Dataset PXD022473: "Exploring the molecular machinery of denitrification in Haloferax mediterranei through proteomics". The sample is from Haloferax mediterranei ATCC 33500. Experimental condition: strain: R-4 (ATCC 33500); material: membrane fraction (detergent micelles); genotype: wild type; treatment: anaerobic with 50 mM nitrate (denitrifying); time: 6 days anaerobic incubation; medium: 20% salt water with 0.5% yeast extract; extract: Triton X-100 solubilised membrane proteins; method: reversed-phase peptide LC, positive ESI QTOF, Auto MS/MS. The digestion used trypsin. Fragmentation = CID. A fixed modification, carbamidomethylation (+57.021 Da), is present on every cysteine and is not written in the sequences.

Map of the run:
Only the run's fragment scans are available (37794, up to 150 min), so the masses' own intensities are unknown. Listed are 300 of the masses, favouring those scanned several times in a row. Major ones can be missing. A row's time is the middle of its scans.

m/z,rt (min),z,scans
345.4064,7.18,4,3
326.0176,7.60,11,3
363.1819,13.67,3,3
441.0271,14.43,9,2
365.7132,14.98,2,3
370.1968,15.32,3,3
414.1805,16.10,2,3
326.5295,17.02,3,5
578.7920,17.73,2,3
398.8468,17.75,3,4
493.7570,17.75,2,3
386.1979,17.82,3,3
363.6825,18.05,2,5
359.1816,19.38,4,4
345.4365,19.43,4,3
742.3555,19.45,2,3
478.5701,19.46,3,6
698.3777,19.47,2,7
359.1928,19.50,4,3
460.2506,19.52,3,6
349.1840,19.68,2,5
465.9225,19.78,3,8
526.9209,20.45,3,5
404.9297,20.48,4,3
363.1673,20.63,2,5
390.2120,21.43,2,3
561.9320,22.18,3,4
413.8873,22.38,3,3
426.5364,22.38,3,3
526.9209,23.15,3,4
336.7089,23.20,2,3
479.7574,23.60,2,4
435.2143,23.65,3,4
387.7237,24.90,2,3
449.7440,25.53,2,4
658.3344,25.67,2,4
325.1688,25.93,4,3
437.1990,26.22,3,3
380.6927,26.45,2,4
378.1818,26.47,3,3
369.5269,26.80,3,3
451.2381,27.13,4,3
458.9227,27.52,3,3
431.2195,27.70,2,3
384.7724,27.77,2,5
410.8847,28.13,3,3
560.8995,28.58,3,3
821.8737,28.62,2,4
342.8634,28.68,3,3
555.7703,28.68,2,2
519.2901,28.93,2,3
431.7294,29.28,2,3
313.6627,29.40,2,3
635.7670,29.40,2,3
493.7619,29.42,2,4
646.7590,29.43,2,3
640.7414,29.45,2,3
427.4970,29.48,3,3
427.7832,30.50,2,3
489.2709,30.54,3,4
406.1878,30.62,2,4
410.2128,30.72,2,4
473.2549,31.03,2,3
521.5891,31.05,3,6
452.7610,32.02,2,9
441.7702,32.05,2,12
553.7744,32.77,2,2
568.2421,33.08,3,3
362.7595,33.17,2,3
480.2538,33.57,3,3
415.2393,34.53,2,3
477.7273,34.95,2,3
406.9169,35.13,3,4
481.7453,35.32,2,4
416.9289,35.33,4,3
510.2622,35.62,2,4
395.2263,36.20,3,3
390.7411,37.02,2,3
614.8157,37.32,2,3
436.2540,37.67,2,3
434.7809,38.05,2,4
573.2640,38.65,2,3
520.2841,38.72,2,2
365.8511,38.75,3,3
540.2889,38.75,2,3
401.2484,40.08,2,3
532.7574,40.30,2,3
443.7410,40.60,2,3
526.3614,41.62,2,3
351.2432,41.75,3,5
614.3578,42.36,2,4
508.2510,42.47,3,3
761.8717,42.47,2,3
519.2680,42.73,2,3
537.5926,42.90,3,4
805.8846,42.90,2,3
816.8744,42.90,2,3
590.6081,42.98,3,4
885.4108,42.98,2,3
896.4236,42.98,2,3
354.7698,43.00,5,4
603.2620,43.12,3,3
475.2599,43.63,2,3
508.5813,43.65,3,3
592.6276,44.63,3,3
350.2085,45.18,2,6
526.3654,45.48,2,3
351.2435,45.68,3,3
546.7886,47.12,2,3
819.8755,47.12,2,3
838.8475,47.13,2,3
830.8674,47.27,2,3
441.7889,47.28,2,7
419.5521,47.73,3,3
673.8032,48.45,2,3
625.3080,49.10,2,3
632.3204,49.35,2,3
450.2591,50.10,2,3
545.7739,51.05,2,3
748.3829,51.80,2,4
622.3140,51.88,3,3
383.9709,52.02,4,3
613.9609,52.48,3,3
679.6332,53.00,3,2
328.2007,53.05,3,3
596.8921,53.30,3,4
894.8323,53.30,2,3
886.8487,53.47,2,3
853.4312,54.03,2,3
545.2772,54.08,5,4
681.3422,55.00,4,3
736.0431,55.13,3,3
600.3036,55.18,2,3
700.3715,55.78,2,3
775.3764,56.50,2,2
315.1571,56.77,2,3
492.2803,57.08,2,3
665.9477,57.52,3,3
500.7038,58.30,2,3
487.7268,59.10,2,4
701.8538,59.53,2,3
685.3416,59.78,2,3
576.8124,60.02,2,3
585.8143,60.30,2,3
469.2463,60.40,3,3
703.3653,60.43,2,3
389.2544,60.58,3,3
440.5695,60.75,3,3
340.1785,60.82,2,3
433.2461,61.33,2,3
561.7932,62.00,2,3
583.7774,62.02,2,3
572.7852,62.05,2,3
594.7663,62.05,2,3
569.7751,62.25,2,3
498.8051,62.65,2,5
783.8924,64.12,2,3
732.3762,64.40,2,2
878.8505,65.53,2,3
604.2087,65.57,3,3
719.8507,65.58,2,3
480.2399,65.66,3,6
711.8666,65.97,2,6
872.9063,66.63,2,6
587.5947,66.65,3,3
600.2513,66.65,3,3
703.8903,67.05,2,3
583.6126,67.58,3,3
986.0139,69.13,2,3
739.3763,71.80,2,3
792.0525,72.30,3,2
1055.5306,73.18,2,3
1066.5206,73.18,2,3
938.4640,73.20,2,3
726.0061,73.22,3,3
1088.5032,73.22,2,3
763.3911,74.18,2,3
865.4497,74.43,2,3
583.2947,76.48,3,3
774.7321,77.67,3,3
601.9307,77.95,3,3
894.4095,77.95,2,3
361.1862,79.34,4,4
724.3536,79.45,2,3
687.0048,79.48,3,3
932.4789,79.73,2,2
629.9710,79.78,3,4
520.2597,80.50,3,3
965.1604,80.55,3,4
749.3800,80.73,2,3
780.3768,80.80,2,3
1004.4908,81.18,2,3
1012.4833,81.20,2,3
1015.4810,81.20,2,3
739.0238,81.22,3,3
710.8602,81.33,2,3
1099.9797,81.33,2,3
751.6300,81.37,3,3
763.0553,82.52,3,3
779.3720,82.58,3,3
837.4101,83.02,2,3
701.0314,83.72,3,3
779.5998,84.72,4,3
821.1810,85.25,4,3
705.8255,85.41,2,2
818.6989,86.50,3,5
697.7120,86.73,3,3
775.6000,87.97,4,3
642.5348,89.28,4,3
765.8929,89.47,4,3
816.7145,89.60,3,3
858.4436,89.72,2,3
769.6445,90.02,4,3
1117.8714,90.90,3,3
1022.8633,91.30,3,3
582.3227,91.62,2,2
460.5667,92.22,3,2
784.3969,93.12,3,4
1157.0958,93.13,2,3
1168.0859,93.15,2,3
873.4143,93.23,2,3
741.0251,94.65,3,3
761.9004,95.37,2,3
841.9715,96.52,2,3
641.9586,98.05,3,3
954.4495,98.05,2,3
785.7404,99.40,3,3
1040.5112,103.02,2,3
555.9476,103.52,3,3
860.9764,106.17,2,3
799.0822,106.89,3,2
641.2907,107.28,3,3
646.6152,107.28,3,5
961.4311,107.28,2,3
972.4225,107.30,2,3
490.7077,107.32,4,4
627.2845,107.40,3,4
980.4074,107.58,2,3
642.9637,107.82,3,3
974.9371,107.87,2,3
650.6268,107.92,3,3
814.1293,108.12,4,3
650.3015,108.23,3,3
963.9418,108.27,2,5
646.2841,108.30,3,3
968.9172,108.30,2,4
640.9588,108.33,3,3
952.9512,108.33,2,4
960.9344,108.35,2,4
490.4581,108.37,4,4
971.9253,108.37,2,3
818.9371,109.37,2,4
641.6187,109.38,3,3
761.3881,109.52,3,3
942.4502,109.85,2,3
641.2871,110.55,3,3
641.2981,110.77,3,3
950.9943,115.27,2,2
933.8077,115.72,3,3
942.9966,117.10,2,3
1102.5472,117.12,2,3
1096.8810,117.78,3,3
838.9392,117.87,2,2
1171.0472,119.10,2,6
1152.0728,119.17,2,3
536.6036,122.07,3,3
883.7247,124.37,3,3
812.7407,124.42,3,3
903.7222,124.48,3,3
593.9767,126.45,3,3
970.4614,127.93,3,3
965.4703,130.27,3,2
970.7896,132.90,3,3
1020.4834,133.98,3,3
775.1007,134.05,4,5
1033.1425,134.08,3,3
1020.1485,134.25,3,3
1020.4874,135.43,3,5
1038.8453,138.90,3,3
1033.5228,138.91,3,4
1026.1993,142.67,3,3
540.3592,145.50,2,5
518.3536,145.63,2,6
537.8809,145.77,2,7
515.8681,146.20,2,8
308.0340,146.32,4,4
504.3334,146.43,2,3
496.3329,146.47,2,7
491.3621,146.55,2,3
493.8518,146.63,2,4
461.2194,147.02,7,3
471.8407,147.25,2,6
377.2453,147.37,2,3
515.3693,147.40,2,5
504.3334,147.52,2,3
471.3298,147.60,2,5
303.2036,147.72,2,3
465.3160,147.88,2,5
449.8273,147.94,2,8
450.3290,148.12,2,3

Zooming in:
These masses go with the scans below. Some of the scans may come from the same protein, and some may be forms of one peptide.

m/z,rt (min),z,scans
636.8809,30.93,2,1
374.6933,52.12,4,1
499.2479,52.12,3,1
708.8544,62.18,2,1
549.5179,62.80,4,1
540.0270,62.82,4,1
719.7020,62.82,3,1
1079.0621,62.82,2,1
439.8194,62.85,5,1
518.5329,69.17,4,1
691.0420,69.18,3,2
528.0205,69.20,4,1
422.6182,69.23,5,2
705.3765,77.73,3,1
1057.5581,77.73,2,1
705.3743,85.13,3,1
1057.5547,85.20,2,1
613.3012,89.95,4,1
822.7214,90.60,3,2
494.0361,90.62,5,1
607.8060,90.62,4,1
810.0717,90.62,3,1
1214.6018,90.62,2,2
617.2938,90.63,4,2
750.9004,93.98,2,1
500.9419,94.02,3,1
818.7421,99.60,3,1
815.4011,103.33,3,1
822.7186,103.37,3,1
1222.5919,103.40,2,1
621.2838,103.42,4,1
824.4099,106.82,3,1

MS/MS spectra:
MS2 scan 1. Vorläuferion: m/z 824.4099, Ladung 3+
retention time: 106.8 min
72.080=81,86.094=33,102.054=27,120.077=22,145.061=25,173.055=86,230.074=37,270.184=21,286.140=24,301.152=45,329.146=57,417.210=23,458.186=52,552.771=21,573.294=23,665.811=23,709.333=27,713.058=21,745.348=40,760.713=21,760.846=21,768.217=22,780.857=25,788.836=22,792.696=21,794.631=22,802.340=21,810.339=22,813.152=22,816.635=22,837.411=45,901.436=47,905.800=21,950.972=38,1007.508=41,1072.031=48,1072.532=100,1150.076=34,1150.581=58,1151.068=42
Matched peaks: 665.81 is y12++, 709.33 is y13++, 901.44 is y17++, 950.97 is y18++, 1007.51 is y19++, 1072.03 is y20++, 1150.08 is y22++, 173.06 is b1, 230.07 is b2, 329.15 is b3, 458.19 is b4, 145.06 is a1, 301.15 is a3, 286.14 is internal GVE, 72.08 is Imm-V, 86.09 is Imm-L/I, 102.05 is Imm-E, 1072.53 is y20++ M+1, 1150.58 is y22++ M+1
Interpretation: [Carbamyl]-EGVELVELAASLDRDEEGVGQGR (0.40); else none of these (0.60)

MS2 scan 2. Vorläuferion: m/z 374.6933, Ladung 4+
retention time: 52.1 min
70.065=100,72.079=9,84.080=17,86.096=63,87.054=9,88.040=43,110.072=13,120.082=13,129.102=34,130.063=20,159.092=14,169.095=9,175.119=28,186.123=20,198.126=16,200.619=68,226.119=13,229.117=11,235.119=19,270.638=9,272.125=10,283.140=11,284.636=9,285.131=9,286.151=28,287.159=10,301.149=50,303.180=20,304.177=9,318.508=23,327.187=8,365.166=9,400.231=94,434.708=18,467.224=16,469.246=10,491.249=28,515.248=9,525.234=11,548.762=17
Matched peaks: 175.12 is y1, 303.18 is y2, 400.23 is y3, 200.62 is y3++, 515.25 is y4, 186.12 is b2, 301.15 is b3, 434.71 is b7++, 491.25 is b8++, 548.76 is b9++, 286.15 is y2-NH3, 169.10 is b2-NH3, 283.14 is b3-H2O, 226.12 is internal PQ, 229.12 is internal LD, 235.12 is internal PH, 70.07 is Imm-P, 84.08 is Imm-K-NH3, 86.10 is Imm-L/I, 88.04 is Imm-D, 110.07 is Imm-H, 120.08 is Imm-F, 159.09 is Imm-W
Interpretation: GKDPHFWLDPQR (0.99)

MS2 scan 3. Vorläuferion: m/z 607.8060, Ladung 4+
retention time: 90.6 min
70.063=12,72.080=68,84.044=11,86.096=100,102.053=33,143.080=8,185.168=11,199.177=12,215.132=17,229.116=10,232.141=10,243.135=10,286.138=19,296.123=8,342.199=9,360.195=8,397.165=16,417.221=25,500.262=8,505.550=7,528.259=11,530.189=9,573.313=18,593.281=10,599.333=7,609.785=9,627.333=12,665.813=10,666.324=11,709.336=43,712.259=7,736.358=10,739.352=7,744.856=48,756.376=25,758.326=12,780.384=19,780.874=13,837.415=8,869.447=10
Matched peaks: 232.14 is y2, 360.20 is y3, 417.22 is y4, 573.31 is y6, 665.81 is y12++, 709.34 is y13++, 744.86 is y14++, 780.38 is y15++, 286.14 is b3, 528.26 is b5, 627.33 is b6, 756.38 is b7, 869.45 is b8, 397.17 is b4-H2O, 102.05 is a1, 143.08 is internal AA, 229.12 is internal VE, 243.14 is internal EL, 342.20 is internal VEL, 72.08 is Imm-V, 84.04 is Imm-E-H2O, 86.10 is Imm-L/I
Interpretation: EGVELVELAASLDRDEEGVGQGR (0.99)

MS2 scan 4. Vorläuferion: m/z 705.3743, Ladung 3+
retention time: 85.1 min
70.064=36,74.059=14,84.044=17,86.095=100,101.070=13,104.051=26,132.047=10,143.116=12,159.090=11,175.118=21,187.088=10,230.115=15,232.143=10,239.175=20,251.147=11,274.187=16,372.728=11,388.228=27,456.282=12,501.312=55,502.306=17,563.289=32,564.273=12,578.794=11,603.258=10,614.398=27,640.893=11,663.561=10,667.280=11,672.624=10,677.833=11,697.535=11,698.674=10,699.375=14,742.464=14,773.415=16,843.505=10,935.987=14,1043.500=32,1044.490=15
Matched peaks: 175.12 is y1, 274.19 is y2, 388.23 is y3, 501.31 is y4, 614.40 is y5, 742.46 is y6, 843.51 is y7, 1043.50 is b9, 578.79 is b10++, 677.83 is b12-H2O++, 699.38 is p-H2O+++, 230.12 is internal QT, 456.28 is internal IQTL, 74.06 is Imm-T, 84.04 is Imm-Q-NH3, 86.10 is Imm-L/I, 101.07 is Imm-Q
Interpretation: AIQTLK[Carbamyl]DDDIDTQLINVR (0.55); else [Carbamyl]-AIQTLKDDDIDTQLINVR (0.30); else none of these (0.15)
The fragments leave the site open.

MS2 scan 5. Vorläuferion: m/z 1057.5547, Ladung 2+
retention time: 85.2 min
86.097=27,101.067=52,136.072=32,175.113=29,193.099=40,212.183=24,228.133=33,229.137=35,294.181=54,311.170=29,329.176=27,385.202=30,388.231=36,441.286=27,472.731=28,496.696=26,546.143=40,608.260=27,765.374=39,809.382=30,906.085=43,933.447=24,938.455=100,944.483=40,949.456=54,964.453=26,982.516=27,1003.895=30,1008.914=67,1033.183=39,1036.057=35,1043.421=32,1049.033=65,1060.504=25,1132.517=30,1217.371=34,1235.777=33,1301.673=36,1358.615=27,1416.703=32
Matched peaks: no ion series assigned
Interpretation: unidentified

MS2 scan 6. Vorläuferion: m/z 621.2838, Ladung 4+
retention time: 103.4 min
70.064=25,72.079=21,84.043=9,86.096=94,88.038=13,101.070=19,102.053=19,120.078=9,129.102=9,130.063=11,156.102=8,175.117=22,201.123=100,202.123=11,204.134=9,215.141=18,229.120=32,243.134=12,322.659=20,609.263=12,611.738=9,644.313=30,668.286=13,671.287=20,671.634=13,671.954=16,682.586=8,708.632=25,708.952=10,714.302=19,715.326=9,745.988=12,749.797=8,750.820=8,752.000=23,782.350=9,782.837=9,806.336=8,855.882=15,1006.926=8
Matched peaks: 175.12 is y1, 644.31 is y5, 322.66 is y5++, 609.26 is y15+++, 671.29 is y17+++, 714.30 is y18+++, 752.00 is y19+++, 229.12 is b2, 782.35 is b14++, 855.88 is b15++, 88.04 is a1, 201.12 is a2, 243.13 is internal IE, 70.06 is Imm-P, 72.08 is Imm-V, 84.04 is Imm-E-H2O, 86.10 is Imm-L/I, 101.07 is Imm-Q, 102.05 is Imm-E, 120.08 is Imm-F
Interpretation: DIIEADAFIHVGEDFQPWADR with a potassium ion in place of a proton (+37.956 Da); the site is not settled (0.40); else none of these (0.60)

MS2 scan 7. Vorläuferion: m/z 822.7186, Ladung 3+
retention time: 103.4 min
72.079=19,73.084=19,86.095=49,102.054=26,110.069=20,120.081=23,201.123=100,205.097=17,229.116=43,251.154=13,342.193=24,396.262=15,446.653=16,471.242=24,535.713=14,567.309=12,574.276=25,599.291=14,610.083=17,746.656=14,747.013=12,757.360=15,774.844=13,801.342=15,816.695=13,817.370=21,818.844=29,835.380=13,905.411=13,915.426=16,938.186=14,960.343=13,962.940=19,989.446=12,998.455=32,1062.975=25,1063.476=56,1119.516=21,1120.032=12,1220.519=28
Matched peaks: 1220.52 is y10, 962.94 is y16++, 998.46 is y17++, 1062.98 is y18++, 1119.52 is y19++, 229.12 is b2, 471.24 is b4, 574.28 is b10++, 989.45 is y17-H2O++, 201.12 is a2, 72.08 is Imm-V, 86.10 is Imm-L/I, 102.05 is Imm-E, 110.07 is Imm-H, 120.08 is Imm-F, 1063.48 is y18++ M+1
Interpretation: DIIEADAFIHVGEDFQPWADR and a sodium ion in place of a proton (+21.982 Da), position not fixed by the fragments (0.40); else none of these (0.60)

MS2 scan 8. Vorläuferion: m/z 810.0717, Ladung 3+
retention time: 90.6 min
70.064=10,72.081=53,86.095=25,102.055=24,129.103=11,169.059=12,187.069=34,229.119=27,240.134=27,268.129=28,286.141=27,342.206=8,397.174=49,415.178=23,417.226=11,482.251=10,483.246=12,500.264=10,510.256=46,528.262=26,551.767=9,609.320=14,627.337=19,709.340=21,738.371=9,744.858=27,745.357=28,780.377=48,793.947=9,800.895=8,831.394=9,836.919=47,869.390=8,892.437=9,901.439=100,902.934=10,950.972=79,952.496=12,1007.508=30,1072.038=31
Same neutral mass as scan 3, in a different charge state and at about the same time. Recurring here: that scan's b3, b5, b6, y4, y13++, y14++ and y15++.
Matched peaks: 417.23 is y4, 831.39 is y8, 551.77 is y10++, 709.34 is y13++, 744.86 is y14++, 780.38 is y15++, 836.92 is y16++, 901.44 is y17++, 950.97 is y18++, 1007.51 is y19++, 1072.04 is y20++, 187.07 is b2, 286.14 is b3, 415.18 is b4, 528.26 is b5, 627.34 is b6, 892.44 is y17-H2O++, 169.06 is b2-H2O, 268.13 is b3-H2O, 397.17 is b4-H2O, 510.26 is b5-H2O, 609.32 is b6-H2O, 738.37 is b7-H2O, 102.06 is a1, 229.12 is internal VE, 342.21 is internal VEL, 72.08 is Imm-V, 86.10 is Imm-L/I, 745.36 is y14++ M+1
Interpretation: EGVELVELAASLDRDEEGVGQGR (0.99)

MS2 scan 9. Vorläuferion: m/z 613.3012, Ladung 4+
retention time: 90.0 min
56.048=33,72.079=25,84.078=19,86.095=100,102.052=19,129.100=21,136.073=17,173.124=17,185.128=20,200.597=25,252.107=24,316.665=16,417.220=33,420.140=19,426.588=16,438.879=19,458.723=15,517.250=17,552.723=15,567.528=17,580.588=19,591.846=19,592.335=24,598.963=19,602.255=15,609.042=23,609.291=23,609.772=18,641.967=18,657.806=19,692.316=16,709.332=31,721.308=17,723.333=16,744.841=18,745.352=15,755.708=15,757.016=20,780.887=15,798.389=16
Matched peaks: no ion series assigned
Interpretation: unidentified

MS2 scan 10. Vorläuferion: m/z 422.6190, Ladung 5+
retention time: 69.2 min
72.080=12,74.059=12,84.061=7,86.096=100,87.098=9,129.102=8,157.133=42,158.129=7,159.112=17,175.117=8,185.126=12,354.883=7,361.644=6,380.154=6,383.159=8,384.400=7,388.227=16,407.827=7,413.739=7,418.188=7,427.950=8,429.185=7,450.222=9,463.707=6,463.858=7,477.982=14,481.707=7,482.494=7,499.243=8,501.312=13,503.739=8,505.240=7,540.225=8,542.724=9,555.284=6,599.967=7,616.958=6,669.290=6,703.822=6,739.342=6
Matched peaks: 175.12 is y1, 388.23 is y3, 501.31 is y4, 555.28 is y9++, 185.13 is b2, 413.74 is y7-NH3++, 157.13 is a2, 72.08 is Imm-V, 74.06 is Imm-T, 86.10 is Imm-L/I, 87.10 is Imm-L/I M+1
Interpretation: AIQTLKDDDIDTQLINVR with a calcium ion in place of two protons (+37.947 Da); the site is not settled (0.40); else none of these (0.60)

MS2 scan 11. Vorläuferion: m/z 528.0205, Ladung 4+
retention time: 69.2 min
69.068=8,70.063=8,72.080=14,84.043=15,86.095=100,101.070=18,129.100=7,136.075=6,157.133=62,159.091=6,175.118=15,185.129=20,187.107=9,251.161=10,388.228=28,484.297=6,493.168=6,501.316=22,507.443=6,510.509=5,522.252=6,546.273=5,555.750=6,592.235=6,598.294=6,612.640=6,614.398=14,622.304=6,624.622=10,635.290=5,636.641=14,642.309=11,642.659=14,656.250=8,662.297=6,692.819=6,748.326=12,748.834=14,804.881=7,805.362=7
Matched peaks: 175.12 is y1, 388.23 is y3, 501.32 is y4, 251.16 is y4++, 614.40 is y5, 642.31 is y16+++, 185.13 is b2, 748.33 is b13++, 804.88 is b14++, 484.30 is y4-NH3, 157.13 is a2, 72.08 is Imm-V, 84.04 is Imm-Q-NH3, 86.10 is Imm-L/I, 101.07 is Imm-Q, 748.83 is b13++ M+1
Interpretation: AIQTLKDDDIDTQLINVR, carrying a calcium ion in place of two protons (+37.947 Da) at an undetermined site (0.40); else none of these (0.60)

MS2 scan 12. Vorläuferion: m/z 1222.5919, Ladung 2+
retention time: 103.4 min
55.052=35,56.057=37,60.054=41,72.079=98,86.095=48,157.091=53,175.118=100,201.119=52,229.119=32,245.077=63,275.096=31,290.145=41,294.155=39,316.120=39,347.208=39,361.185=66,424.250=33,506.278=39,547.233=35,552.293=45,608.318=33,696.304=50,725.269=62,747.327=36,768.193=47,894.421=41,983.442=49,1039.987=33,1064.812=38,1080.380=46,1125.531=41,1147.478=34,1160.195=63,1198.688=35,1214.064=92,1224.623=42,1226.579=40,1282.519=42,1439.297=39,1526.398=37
Matched peaks: 175.12 is y1, 290.15 is y2, 361.19 is y3, 894.42 is y15++, 229.12 is b2, 1224.62 is b11, 201.12 is a2, 1214.06 is p-NH3++, 294.16 is internal HVG, 72.08 is Imm-V, 86.10 is Imm-L/I
Interpretation: DIIEADAFIHVGEDFQPWADR (0.90)

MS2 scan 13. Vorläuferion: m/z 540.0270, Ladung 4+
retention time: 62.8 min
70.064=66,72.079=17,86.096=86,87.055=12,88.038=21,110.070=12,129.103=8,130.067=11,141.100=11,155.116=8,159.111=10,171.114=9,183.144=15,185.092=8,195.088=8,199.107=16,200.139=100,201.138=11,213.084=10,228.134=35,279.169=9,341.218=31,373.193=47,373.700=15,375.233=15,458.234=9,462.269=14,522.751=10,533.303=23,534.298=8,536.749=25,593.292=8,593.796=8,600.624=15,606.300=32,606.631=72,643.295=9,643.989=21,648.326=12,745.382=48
Matched peaks: 375.23 is y3, 462.27 is y4, 533.30 is y5, 648.33 is y6, 745.38 is y7, 373.19 is y7++, 606.30 is y17+++, 643.99 is y18+++, 228.13 is b2, 341.22 is b3, 87.06 is a1, 200.14 is a2, 171.11 is internal GL, 195.09 is internal HG, 199.11 is internal PT, 70.06 is Imm-P, 72.08 is Imm-V, 86.10 is Imm-L/I, 88.04 is Imm-D, 110.07 is Imm-H
Interpretation: NLIPTGLHGHGWEPDASVTR (0.90)

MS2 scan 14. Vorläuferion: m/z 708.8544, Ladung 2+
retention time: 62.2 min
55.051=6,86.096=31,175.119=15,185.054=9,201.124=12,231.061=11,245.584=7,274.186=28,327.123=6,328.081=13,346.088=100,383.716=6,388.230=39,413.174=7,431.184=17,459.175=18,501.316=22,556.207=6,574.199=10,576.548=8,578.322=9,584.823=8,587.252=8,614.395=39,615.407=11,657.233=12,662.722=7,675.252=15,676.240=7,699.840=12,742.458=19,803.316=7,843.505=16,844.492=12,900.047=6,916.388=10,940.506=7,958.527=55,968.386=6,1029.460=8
Matched peaks: 175.12 is y1, 274.19 is y2, 388.23 is y3, 501.32 is y4, 614.40 is y5, 742.46 is y6, 843.51 is y7, 958.53 is y8, 231.06 is b2, 346.09 is b3, 459.18 is b4, 574.20 is b5, 675.25 is b6, 803.32 is b7, 916.39 is b8, 1029.46 is b9, 584.82 is y10-H2O++, 328.08 is b3-H2O, 657.23 is b6-H2O, 699.84 is p-H2O++, 86.10 is Imm-L/I
Interpretation: DDDIDTQLINVR (0.99)

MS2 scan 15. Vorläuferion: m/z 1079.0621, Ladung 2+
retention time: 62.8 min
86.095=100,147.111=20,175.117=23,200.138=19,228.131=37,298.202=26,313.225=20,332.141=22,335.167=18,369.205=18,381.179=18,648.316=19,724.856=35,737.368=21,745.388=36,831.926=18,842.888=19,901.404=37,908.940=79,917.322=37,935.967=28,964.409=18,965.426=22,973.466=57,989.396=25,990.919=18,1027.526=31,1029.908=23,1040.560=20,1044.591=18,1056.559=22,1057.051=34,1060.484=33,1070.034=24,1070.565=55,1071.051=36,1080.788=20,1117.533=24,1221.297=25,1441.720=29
Matched peaks: 175.12 is y1, 745.39 is y7, 1117.53 is y10, 908.94 is y17++, 228.13 is b2, 1040.56 is b10, 200.14 is a2, 313.23 is a3, 1070.03 is p-H2O++, 86.10 is Imm-L/I
Interpretation: NLIPTGLHGHGWEPDASVTR (0.90)

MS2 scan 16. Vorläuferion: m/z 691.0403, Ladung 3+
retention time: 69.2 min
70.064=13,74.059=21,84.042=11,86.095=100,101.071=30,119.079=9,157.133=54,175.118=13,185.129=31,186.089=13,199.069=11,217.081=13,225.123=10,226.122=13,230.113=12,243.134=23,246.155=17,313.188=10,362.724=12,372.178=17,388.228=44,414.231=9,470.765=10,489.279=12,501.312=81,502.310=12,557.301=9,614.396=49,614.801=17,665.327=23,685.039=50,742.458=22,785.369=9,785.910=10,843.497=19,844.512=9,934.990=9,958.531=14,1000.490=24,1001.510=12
Compared with scan 14, the neutral mass is about 654.40 Da heavier. Recurring here: scan 14's y1, y3, y4, y5, y6, y7 and y8. Moved by the same mass: scan 14's b3 to 1000.49 (b9 here).
Matched peaks: 175.12 is y1, 388.23 is y3, 501.31 is y4, 614.40 is y5, 742.46 is y6, 843.50 is y7, 958.53 is y8, 185.13 is b2, 313.19 is b3, 414.23 is b4, 1000.49 is b9, 557.30 is b10++, 614.80 is b11++, 665.33 is b12++, 785.91 is b14++, 470.77 is y8-H2O++, 934.99 is y16-H2O++, 157.13 is a2, 685.04 is p-H2O+++, 199.07 is internal DT-H2O, 217.08 is internal DT, 230.11 is internal QT, 74.06 is Imm-T, 86.10 is Imm-L/I, 101.07 is Imm-Q
Interpretation: AIQTLKDDDIDTQLINVR (0.99)

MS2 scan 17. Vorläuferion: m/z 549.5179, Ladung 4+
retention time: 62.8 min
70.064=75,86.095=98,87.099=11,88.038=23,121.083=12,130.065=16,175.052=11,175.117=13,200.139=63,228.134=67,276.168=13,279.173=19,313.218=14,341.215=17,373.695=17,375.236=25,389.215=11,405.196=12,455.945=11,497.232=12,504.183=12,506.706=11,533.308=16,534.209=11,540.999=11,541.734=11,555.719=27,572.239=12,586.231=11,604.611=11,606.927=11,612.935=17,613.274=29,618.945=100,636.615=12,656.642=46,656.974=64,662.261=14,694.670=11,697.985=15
Matched peaks: 175.12 is y1, 276.17 is y2, 375.24 is y3, 533.31 is y5, 618.95 is y17+++, 656.64 is y18+++, 228.13 is b2, 341.22 is b3, 200.14 is a2, 313.22 is a3, 70.06 is Imm-P, 86.10 is Imm-L/I, 88.04 is Imm-D, 87.10 is Imm-L/I M+1, 656.97 is y18+++ M+1
Interpretation: NLIPTGLHGHGWEPDASVTR, carrying a potassium ion in place of a proton (+37.956 Da) at an undetermined site (0.40); else none of these (0.60)

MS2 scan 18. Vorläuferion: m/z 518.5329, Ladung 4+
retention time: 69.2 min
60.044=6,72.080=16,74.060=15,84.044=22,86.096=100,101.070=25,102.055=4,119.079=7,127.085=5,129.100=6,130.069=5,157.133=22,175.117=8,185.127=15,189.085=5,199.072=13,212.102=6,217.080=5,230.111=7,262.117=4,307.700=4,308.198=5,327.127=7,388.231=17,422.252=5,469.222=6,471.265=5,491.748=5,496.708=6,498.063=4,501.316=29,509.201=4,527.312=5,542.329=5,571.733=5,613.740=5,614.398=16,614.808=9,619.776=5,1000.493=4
Same neutral mass as scan 16, in a different charge state and at about the same time. Shared peaks include scan 16's b2, b9, b11++, y1, y3, y4 and y5.
Matched peaks: 175.12 is y1, 388.23 is y3, 501.32 is y4, 614.40 is y5, 307.70 is y5++, 422.25 is y7++, 185.13 is b2, 527.31 is b5, 1000.49 is b9, 614.81 is b11++, 471.27 is y8-NH3++, 491.75 is b9-H2O++, 157.13 is a2, 189.09 is internal DT-CO, 199.07 is internal DT-H2O, 212.10 is internal QT-H2O, 217.08 is internal DT, 230.11 is internal QT, 72.08 is Imm-V, 74.06 is Imm-T, 84.04 is Imm-Q-NH3, 86.10 is Imm-L/I, 101.07 is Imm-Q
Interpretation: AIQTLKDDDIDTQLINVR (0.90)

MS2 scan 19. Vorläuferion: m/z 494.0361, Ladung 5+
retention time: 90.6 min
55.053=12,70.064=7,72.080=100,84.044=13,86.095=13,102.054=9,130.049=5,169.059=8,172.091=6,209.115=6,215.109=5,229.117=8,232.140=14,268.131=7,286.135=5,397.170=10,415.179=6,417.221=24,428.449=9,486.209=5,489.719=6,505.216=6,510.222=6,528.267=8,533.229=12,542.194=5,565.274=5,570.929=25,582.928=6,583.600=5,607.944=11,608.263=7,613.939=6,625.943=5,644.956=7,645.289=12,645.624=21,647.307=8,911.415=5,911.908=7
Matched peaks: no ion series assigned
Interpretation: no confident match

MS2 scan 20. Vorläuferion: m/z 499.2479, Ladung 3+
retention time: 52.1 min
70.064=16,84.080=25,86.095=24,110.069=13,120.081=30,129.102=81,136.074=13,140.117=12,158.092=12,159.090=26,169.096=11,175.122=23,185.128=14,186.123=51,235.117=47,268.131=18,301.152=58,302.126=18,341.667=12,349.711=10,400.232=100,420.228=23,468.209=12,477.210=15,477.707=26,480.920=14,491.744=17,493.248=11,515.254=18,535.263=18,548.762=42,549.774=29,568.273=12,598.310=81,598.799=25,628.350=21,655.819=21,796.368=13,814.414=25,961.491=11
The same neutral mass as scan 2, at another charge and at about the same time. The peaks in common include that scan's b2, b3, b9++, y1, y3 and y4.
Matched peaks: 175.12 is y1, 400.23 is y3, 515.25 is y4, 628.35 is y5, 814.41 is y6, 961.49 is y7, 549.77 is y8++, 598.31 is y9++, 655.82 is y10++, 186.12 is b2, 301.15 is b3, 535.26 is b5, 268.13 is b5++, 341.67 is b6++, 548.76 is b9++, 158.09 is y1-NH3, 169.10 is b2-NH3, 493.25 is p-H2O+++, 235.12 is internal PH, 70.06 is Imm-P, 84.08 is Imm-K-NH3, 86.10 is Imm-L/I, 110.07 is Imm-H, 120.08 is Imm-F, 159.09 is Imm-W
Interpretation: GKDPHFWLDPQR (0.90)

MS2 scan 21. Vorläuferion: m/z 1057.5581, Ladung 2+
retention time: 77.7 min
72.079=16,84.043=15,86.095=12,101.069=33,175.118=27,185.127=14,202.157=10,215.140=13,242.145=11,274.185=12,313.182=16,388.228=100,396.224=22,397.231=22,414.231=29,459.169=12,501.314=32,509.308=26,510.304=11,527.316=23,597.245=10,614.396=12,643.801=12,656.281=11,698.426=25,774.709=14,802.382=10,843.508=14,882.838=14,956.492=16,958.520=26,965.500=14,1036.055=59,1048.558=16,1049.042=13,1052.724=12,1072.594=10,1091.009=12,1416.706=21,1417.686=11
Against scan 18, the neutral mass is about 43.00 Da heavier. Shared peaks include scan 18's b2, b5, y1, y3, y4 and y5.
Matched peaks: 175.12 is y1, 274.19 is y2, 388.23 is y3, 501.31 is y4, 614.40 is y5, 843.51 is y7, 958.52 is y8, 1416.71 is y12, 965.50 is y16++, 185.13 is b2, 313.18 is b3, 414.23 is b4, 527.32 is b5, 698.43 is b6, 956.49 is y16-H2O++, 396.22 is b4-H2O, 509.31 is b5-H2O, 1048.56 is p-H2O++, 1049.04 is p-NH3++, 215.14 is internal TL, 459.17 is internal DDDI, 72.08 is Imm-V, 84.04 is Imm-Q-NH3, 86.10 is Imm-L/I, 101.07 is Imm-Q
Interpretation: AIQTLK[Carbamyl]DDDIDTQLINVR (0.90)

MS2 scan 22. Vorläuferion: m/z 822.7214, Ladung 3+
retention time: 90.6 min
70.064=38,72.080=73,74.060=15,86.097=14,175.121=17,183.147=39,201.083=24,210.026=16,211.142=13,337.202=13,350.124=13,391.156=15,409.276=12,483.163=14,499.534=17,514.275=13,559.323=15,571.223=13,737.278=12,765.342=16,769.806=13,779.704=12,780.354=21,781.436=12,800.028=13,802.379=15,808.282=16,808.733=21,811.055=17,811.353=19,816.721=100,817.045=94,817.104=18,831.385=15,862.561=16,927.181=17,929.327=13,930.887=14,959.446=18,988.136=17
Matched peaks: no ion series assigned
Interpretation: unassigned

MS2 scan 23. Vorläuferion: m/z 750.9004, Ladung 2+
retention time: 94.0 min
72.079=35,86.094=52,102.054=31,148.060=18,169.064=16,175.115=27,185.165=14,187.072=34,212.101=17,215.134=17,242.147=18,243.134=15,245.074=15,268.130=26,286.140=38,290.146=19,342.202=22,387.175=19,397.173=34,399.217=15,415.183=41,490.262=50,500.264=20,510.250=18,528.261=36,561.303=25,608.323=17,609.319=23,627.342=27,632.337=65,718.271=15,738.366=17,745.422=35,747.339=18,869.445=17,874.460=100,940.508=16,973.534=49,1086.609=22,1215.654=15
Relative to scan 8, the neutral mass is about 927.41 Da lighter. Shared peaks include that scan's b2, b3, b4, b5 and b6. Moved by the same mass, divided by the ion's charge: that scan's y20++ to 608.32 (y11++ here).
Matched peaks: 290.15 is y2, 490.26 is y4, 561.30 is y5, 632.34 is y6, 745.42 is y7, 874.46 is y8, 973.53 is y9, 1086.61 is y10, 1215.65 is y11, 608.32 is y11++, 187.07 is b2, 286.14 is b3, 415.18 is b4, 528.26 is b5, 627.34 is b6, 869.45 is b8, 940.51 is b9, 268.13 is b3-H2O, 397.17 is b4-H2O, 510.25 is b5-H2O, 609.32 is b6-H2O, 738.37 is b7-H2O, 102.05 is a1, 243.13 is internal EL, 342.20 is internal VEL, 72.08 is Imm-V, 86.09 is Imm-L/I
Interpretation: EGVELVELAASLDR (0.99)

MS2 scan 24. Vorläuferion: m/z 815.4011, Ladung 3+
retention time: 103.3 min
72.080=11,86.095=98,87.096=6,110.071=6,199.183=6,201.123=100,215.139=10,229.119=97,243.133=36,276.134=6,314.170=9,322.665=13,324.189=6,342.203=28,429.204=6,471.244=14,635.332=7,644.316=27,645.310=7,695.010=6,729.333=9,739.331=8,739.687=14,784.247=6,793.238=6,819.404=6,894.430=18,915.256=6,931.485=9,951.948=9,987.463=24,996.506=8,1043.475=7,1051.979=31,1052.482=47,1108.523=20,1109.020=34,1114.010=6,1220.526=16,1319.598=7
Matched peaks: 644.32 is y5, 322.67 is y5++, 1220.53 is y10, 1319.60 is y11, 894.43 is y15++, 951.95 is y16++, 987.46 is y17++, 1051.98 is y18++, 1108.52 is y19++, 229.12 is b2, 342.20 is b3, 471.24 is b4, 1043.48 is y18-NH3++, 324.19 is b3-H2O, 201.12 is a2, 215.14 is internal IE-CO, 243.13 is internal IE, 276.13 is internal FQ, 314.17 is internal IEA, 72.08 is Imm-V, 86.10 is Imm-L/I, 110.07 is Imm-H, 1052.48 is y18++ M+1, 1109.02 is y19++ M+1
Interpretation: DIIEADAFIHVGEDFQPWADR (0.90)

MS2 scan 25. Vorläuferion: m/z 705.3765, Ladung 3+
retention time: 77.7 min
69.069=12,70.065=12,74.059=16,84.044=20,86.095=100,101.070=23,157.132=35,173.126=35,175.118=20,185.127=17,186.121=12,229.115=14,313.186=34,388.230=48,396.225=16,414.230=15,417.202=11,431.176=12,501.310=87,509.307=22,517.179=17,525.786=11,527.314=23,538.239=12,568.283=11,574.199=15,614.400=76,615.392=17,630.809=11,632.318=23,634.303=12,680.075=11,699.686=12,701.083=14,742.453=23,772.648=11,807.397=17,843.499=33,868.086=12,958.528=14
Same neutral mass as scan 21, in a different charge state and at about the same time. Shared peaks include that scan's b4, b5, y1, y3, y4, y5, y7 and y8.
Matched peaks: 175.12 is y1, 388.23 is y3, 501.31 is y4, 614.40 is y5, 742.45 is y6, 843.50 is y7, 958.53 is y8, 185.13 is b2, 313.19 is b3, 414.23 is b4, 527.31 is b5, 807.40 is b14++, 396.23 is b4-H2O, 509.31 is b5-H2O, 157.13 is a2, 699.69 is p-NH3+++, 229.12 is internal DI, 74.06 is Imm-T, 84.04 is Imm-Q-NH3, 86.10 is Imm-L/I, 101.07 is Imm-Q
Interpretation: AIQTLK[Carbamyl]DDDIDTQLINVR (0.90)

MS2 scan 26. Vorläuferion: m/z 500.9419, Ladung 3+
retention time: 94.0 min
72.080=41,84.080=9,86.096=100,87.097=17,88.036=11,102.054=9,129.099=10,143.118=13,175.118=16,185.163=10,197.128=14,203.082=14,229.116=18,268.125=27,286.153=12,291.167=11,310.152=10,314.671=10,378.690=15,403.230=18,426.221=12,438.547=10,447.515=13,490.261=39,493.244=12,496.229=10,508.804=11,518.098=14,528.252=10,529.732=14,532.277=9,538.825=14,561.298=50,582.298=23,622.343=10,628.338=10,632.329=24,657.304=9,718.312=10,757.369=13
The same neutral mass as scan 23, at another charge and at about the same time. Recurring here: scan 23's y4, y5 and y6.
Matched peaks: 175.12 is y1, 403.23 is y3, 490.26 is y4, 561.30 is y5, 632.33 is y6, 268.13 is b3-H2O, 102.05 is a1, 229.12 is internal VE, 72.08 is Imm-V, 86.10 is Imm-L/I
Interpretation: EGVELVELAASLDR (0.90)

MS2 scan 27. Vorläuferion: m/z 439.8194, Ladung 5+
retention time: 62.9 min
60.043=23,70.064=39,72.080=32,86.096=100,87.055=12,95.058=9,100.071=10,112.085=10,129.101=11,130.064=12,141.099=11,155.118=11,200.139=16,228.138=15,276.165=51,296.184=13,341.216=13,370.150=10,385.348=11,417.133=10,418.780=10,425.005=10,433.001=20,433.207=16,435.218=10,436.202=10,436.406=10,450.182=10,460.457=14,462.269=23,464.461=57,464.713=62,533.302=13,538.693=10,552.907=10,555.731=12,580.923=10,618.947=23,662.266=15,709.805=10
Matched peaks: no ion series assigned
Interpretation: not identified

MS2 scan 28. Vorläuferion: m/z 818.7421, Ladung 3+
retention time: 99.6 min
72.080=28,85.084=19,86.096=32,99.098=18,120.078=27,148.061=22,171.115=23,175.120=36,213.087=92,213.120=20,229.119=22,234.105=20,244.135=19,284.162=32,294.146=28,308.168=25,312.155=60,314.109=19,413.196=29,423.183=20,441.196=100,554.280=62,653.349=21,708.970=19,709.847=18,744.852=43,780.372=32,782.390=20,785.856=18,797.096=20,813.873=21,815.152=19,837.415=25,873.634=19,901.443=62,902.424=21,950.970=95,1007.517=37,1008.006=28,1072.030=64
Matched peaks: 175.12 is y1, 744.85 is y14++, 780.37 is y15++, 901.44 is y17++, 950.97 is y18++, 1007.52 is y19++, 1072.03 is y20++, 213.09 is b2, 312.16 is b3, 441.20 is b4, 554.28 is b5, 653.35 is b6, 782.39 is b7, 294.15 is b3-H2O, 423.18 is b4-H2O, 284.16 is a3, 229.12 is internal VE, 72.08 is Imm-V, 86.10 is Imm-L/I
Interpretation: [Delta:H(2)C(2)]-EGVELVELAASLDRDEEGVGQGR (0.40); else none of these (0.60)

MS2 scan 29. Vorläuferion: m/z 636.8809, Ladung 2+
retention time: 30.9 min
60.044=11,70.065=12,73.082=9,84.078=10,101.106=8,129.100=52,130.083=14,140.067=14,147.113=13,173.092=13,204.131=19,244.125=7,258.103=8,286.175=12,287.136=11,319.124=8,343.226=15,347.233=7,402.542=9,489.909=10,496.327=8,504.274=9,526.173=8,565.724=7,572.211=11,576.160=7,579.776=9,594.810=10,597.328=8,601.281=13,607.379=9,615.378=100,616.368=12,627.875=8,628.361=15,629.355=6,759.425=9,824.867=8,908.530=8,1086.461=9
Matched peaks: 147.11 is y1, 347.23 is y3, 759.43 is y7, 629.36 is b5, 496.33 is b4-H2O, 908.53 is b8-H2O, 101.11 is a1, 627.88 is p-H2O++, 628.36 is p-NH3++, 70.07 is Imm-P
Interpretation: KITK[Carbamyl]DTPVTVK (0.35); else none of these (0.65)

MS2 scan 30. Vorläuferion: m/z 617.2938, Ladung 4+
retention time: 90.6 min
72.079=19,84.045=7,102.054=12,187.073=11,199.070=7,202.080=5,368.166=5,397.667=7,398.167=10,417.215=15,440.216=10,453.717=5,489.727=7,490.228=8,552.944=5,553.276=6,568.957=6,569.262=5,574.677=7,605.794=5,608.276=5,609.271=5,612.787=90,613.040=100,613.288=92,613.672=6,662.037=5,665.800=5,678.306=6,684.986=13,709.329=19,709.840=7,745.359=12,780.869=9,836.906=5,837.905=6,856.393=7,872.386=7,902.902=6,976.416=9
Matched peaks: 417.22 is y4, 609.27 is y11++, 709.33 is y13++, 836.91 is y16++, 102.05 is a1, 612.79 is p-H2O++++, 72.08 is Imm-V, 84.05 is Imm-E-H2O, 613.04 is p-H2O++++ M+1, 613.29 is p-H2O++++ M+2
Interpretation: EGVELVELAASLDRDEEGVGQGR with a calcium ion in place of two protons (+37.947 Da); the site is not settled (0.40); else none of these (0.60)

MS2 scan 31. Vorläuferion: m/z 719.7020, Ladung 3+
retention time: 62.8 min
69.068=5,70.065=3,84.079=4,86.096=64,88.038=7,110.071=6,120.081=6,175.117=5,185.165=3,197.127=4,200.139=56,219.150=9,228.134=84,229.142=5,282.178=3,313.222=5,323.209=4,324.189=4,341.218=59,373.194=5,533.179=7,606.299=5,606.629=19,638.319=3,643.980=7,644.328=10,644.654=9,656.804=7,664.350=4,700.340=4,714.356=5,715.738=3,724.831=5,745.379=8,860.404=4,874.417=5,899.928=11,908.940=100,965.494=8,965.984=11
The same neutral mass as scan 13, at another charge and at about the same time. Shared peaks include scan 13's b2, b3, y7 and y7++.
Matched peaks: 175.12 is y1, 745.38 is y7, 373.19 is y7++, 874.42 is y8, 724.83 is y13++, 860.40 is y16++, 908.94 is y17++, 965.49 is y18++, 228.13 is b2, 341.22 is b3, 899.93 is y17-H2O++, 323.21 is b3-H2O, 324.19 is b3-NH3, 200.14 is a2, 313.22 is a3, 70.07 is Imm-P, 86.10 is Imm-L/I, 88.04 is Imm-D, 110.07 is Imm-H
Interpretation: NLIPTGLHGHGWEPDASVTR (0.90)

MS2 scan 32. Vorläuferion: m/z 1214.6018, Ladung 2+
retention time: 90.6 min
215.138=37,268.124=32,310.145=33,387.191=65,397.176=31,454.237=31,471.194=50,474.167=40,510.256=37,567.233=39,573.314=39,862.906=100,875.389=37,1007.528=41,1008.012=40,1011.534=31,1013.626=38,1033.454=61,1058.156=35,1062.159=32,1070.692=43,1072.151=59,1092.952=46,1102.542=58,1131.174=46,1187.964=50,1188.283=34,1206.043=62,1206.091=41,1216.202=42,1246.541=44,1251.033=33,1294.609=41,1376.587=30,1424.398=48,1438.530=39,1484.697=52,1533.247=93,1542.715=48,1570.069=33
Matched peaks: 573.31 is y6, 1102.54 is y10, 1007.53 is y19++, 1011.53 is b10, 1542.72 is y15-NH3, 268.12 is b3-H2O, 397.18 is b4-H2O, 510.26 is b5-H2O, 1206.09 is p-NH3++, 387.19 is internal ASLD
Interpretation: EGVELVELAASLDRDEEGVGQGR (0.60); else none of these (0.40)

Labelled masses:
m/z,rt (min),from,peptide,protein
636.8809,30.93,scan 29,KITK[Carbamyl]DTPVTVK (only a guess),"znuA, if the peptide is right"
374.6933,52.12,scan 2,GKDPHFWLDPQR,znuA
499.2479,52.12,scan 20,GKDPHFWLDPQR,znuA
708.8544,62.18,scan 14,DDDIDTQLINVR,znuA
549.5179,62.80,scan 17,"NLIPTGLHGHGWEPDASVTR, carrying a potassium ion in place of a proton (+37.956 Da) at an undetermined site (only a guess)","znuA, if the peptide is right"
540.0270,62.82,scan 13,NLIPTGLHGHGWEPDASVTR,znuA
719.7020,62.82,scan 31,NLIPTGLHGHGWEPDASVTR,znuA
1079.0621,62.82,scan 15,NLIPTGLHGHGWEPDASVTR,znuA
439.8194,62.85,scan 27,unknown,-
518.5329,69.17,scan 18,AIQTLKDDDIDTQLINVR,znuA
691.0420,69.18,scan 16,AIQTLKDDDIDTQLINVR,znuA
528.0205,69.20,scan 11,"AIQTLKDDDIDTQLINVR plus a calcium ion in place of two protons (+37.947 Da), site not determined (only a guess)","znuA, if the peptide is right"
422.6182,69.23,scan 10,"AIQTLKDDDIDTQLINVR plus a calcium ion in place of two protons (+37.947 Da), site not determined (only a guess)","znuA, if the peptide is right"
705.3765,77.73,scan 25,AIQTLK[Carbamyl]DDDIDTQLINVR,znuA
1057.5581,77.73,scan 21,AIQTLK[Carbamyl]DDDIDTQLINVR,znuA
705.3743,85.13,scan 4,AIQTLK[Carbamyl]DDDIDTQLINVR (site uncertain),znuA
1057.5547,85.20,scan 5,unknown,-
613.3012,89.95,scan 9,unknown,-
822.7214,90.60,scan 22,unknown,-
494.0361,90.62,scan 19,unknown,-
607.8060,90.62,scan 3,EGVELVELAASLDRDEEGVGQGR,znuA
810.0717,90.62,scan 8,EGVELVELAASLDRDEEGVGQGR,znuA
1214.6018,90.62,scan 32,EGVELVELAASLDRDEEGVGQGR (uncertain),"znuA, if the peptide is right"
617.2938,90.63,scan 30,"EGVELVELAASLDRDEEGVGQGR plus a calcium ion in place of two protons (+37.947 Da), site not determined (only a guess)","znuA, if the peptide is right"
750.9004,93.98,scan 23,EGVELVELAASLDR,znuA
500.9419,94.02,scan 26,EGVELVELAASLDR,znuA
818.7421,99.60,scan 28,[Delta:H(2)C(2)]-EGVELVELAASLDRDEEGVGQGR (only a guess),"znuA, if the peptide is right"
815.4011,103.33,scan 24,DIIEADAFIHVGEDFQPWADR,znuA
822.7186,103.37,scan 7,DIIEADAFIHVGEDFQPWADR with a sodium ion in place of a proton (+21.982 Da); the site is not settled (only a guess),"znuA, if the peptide is right"
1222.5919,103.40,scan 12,DIIEADAFIHVGEDFQPWADR,znuA
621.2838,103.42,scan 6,"DIIEADAFIHVGEDFQPWADR plus a potassium ion in place of a proton (+37.956 Da), site not determined (only a guess)","znuA, if the peptide is right"
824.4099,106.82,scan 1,[Carbamyl]-EGVELVELAASLDRDEEGVGQGR (only a guess),"znuA, if the peptide is right"

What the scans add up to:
- Scans 2, 3, 4, 8, 12, 13, 14, 15, 16, 18, 20, 21, 23, 24, 25, 26 and 31: 7 peptides of Adhesin (znuA, I3R775). These scans cover residues 79-172 of its 358 residues. Scans 1, 6, 7, 10, 11, 17, 28, 29, 30 and 32 may belong here too.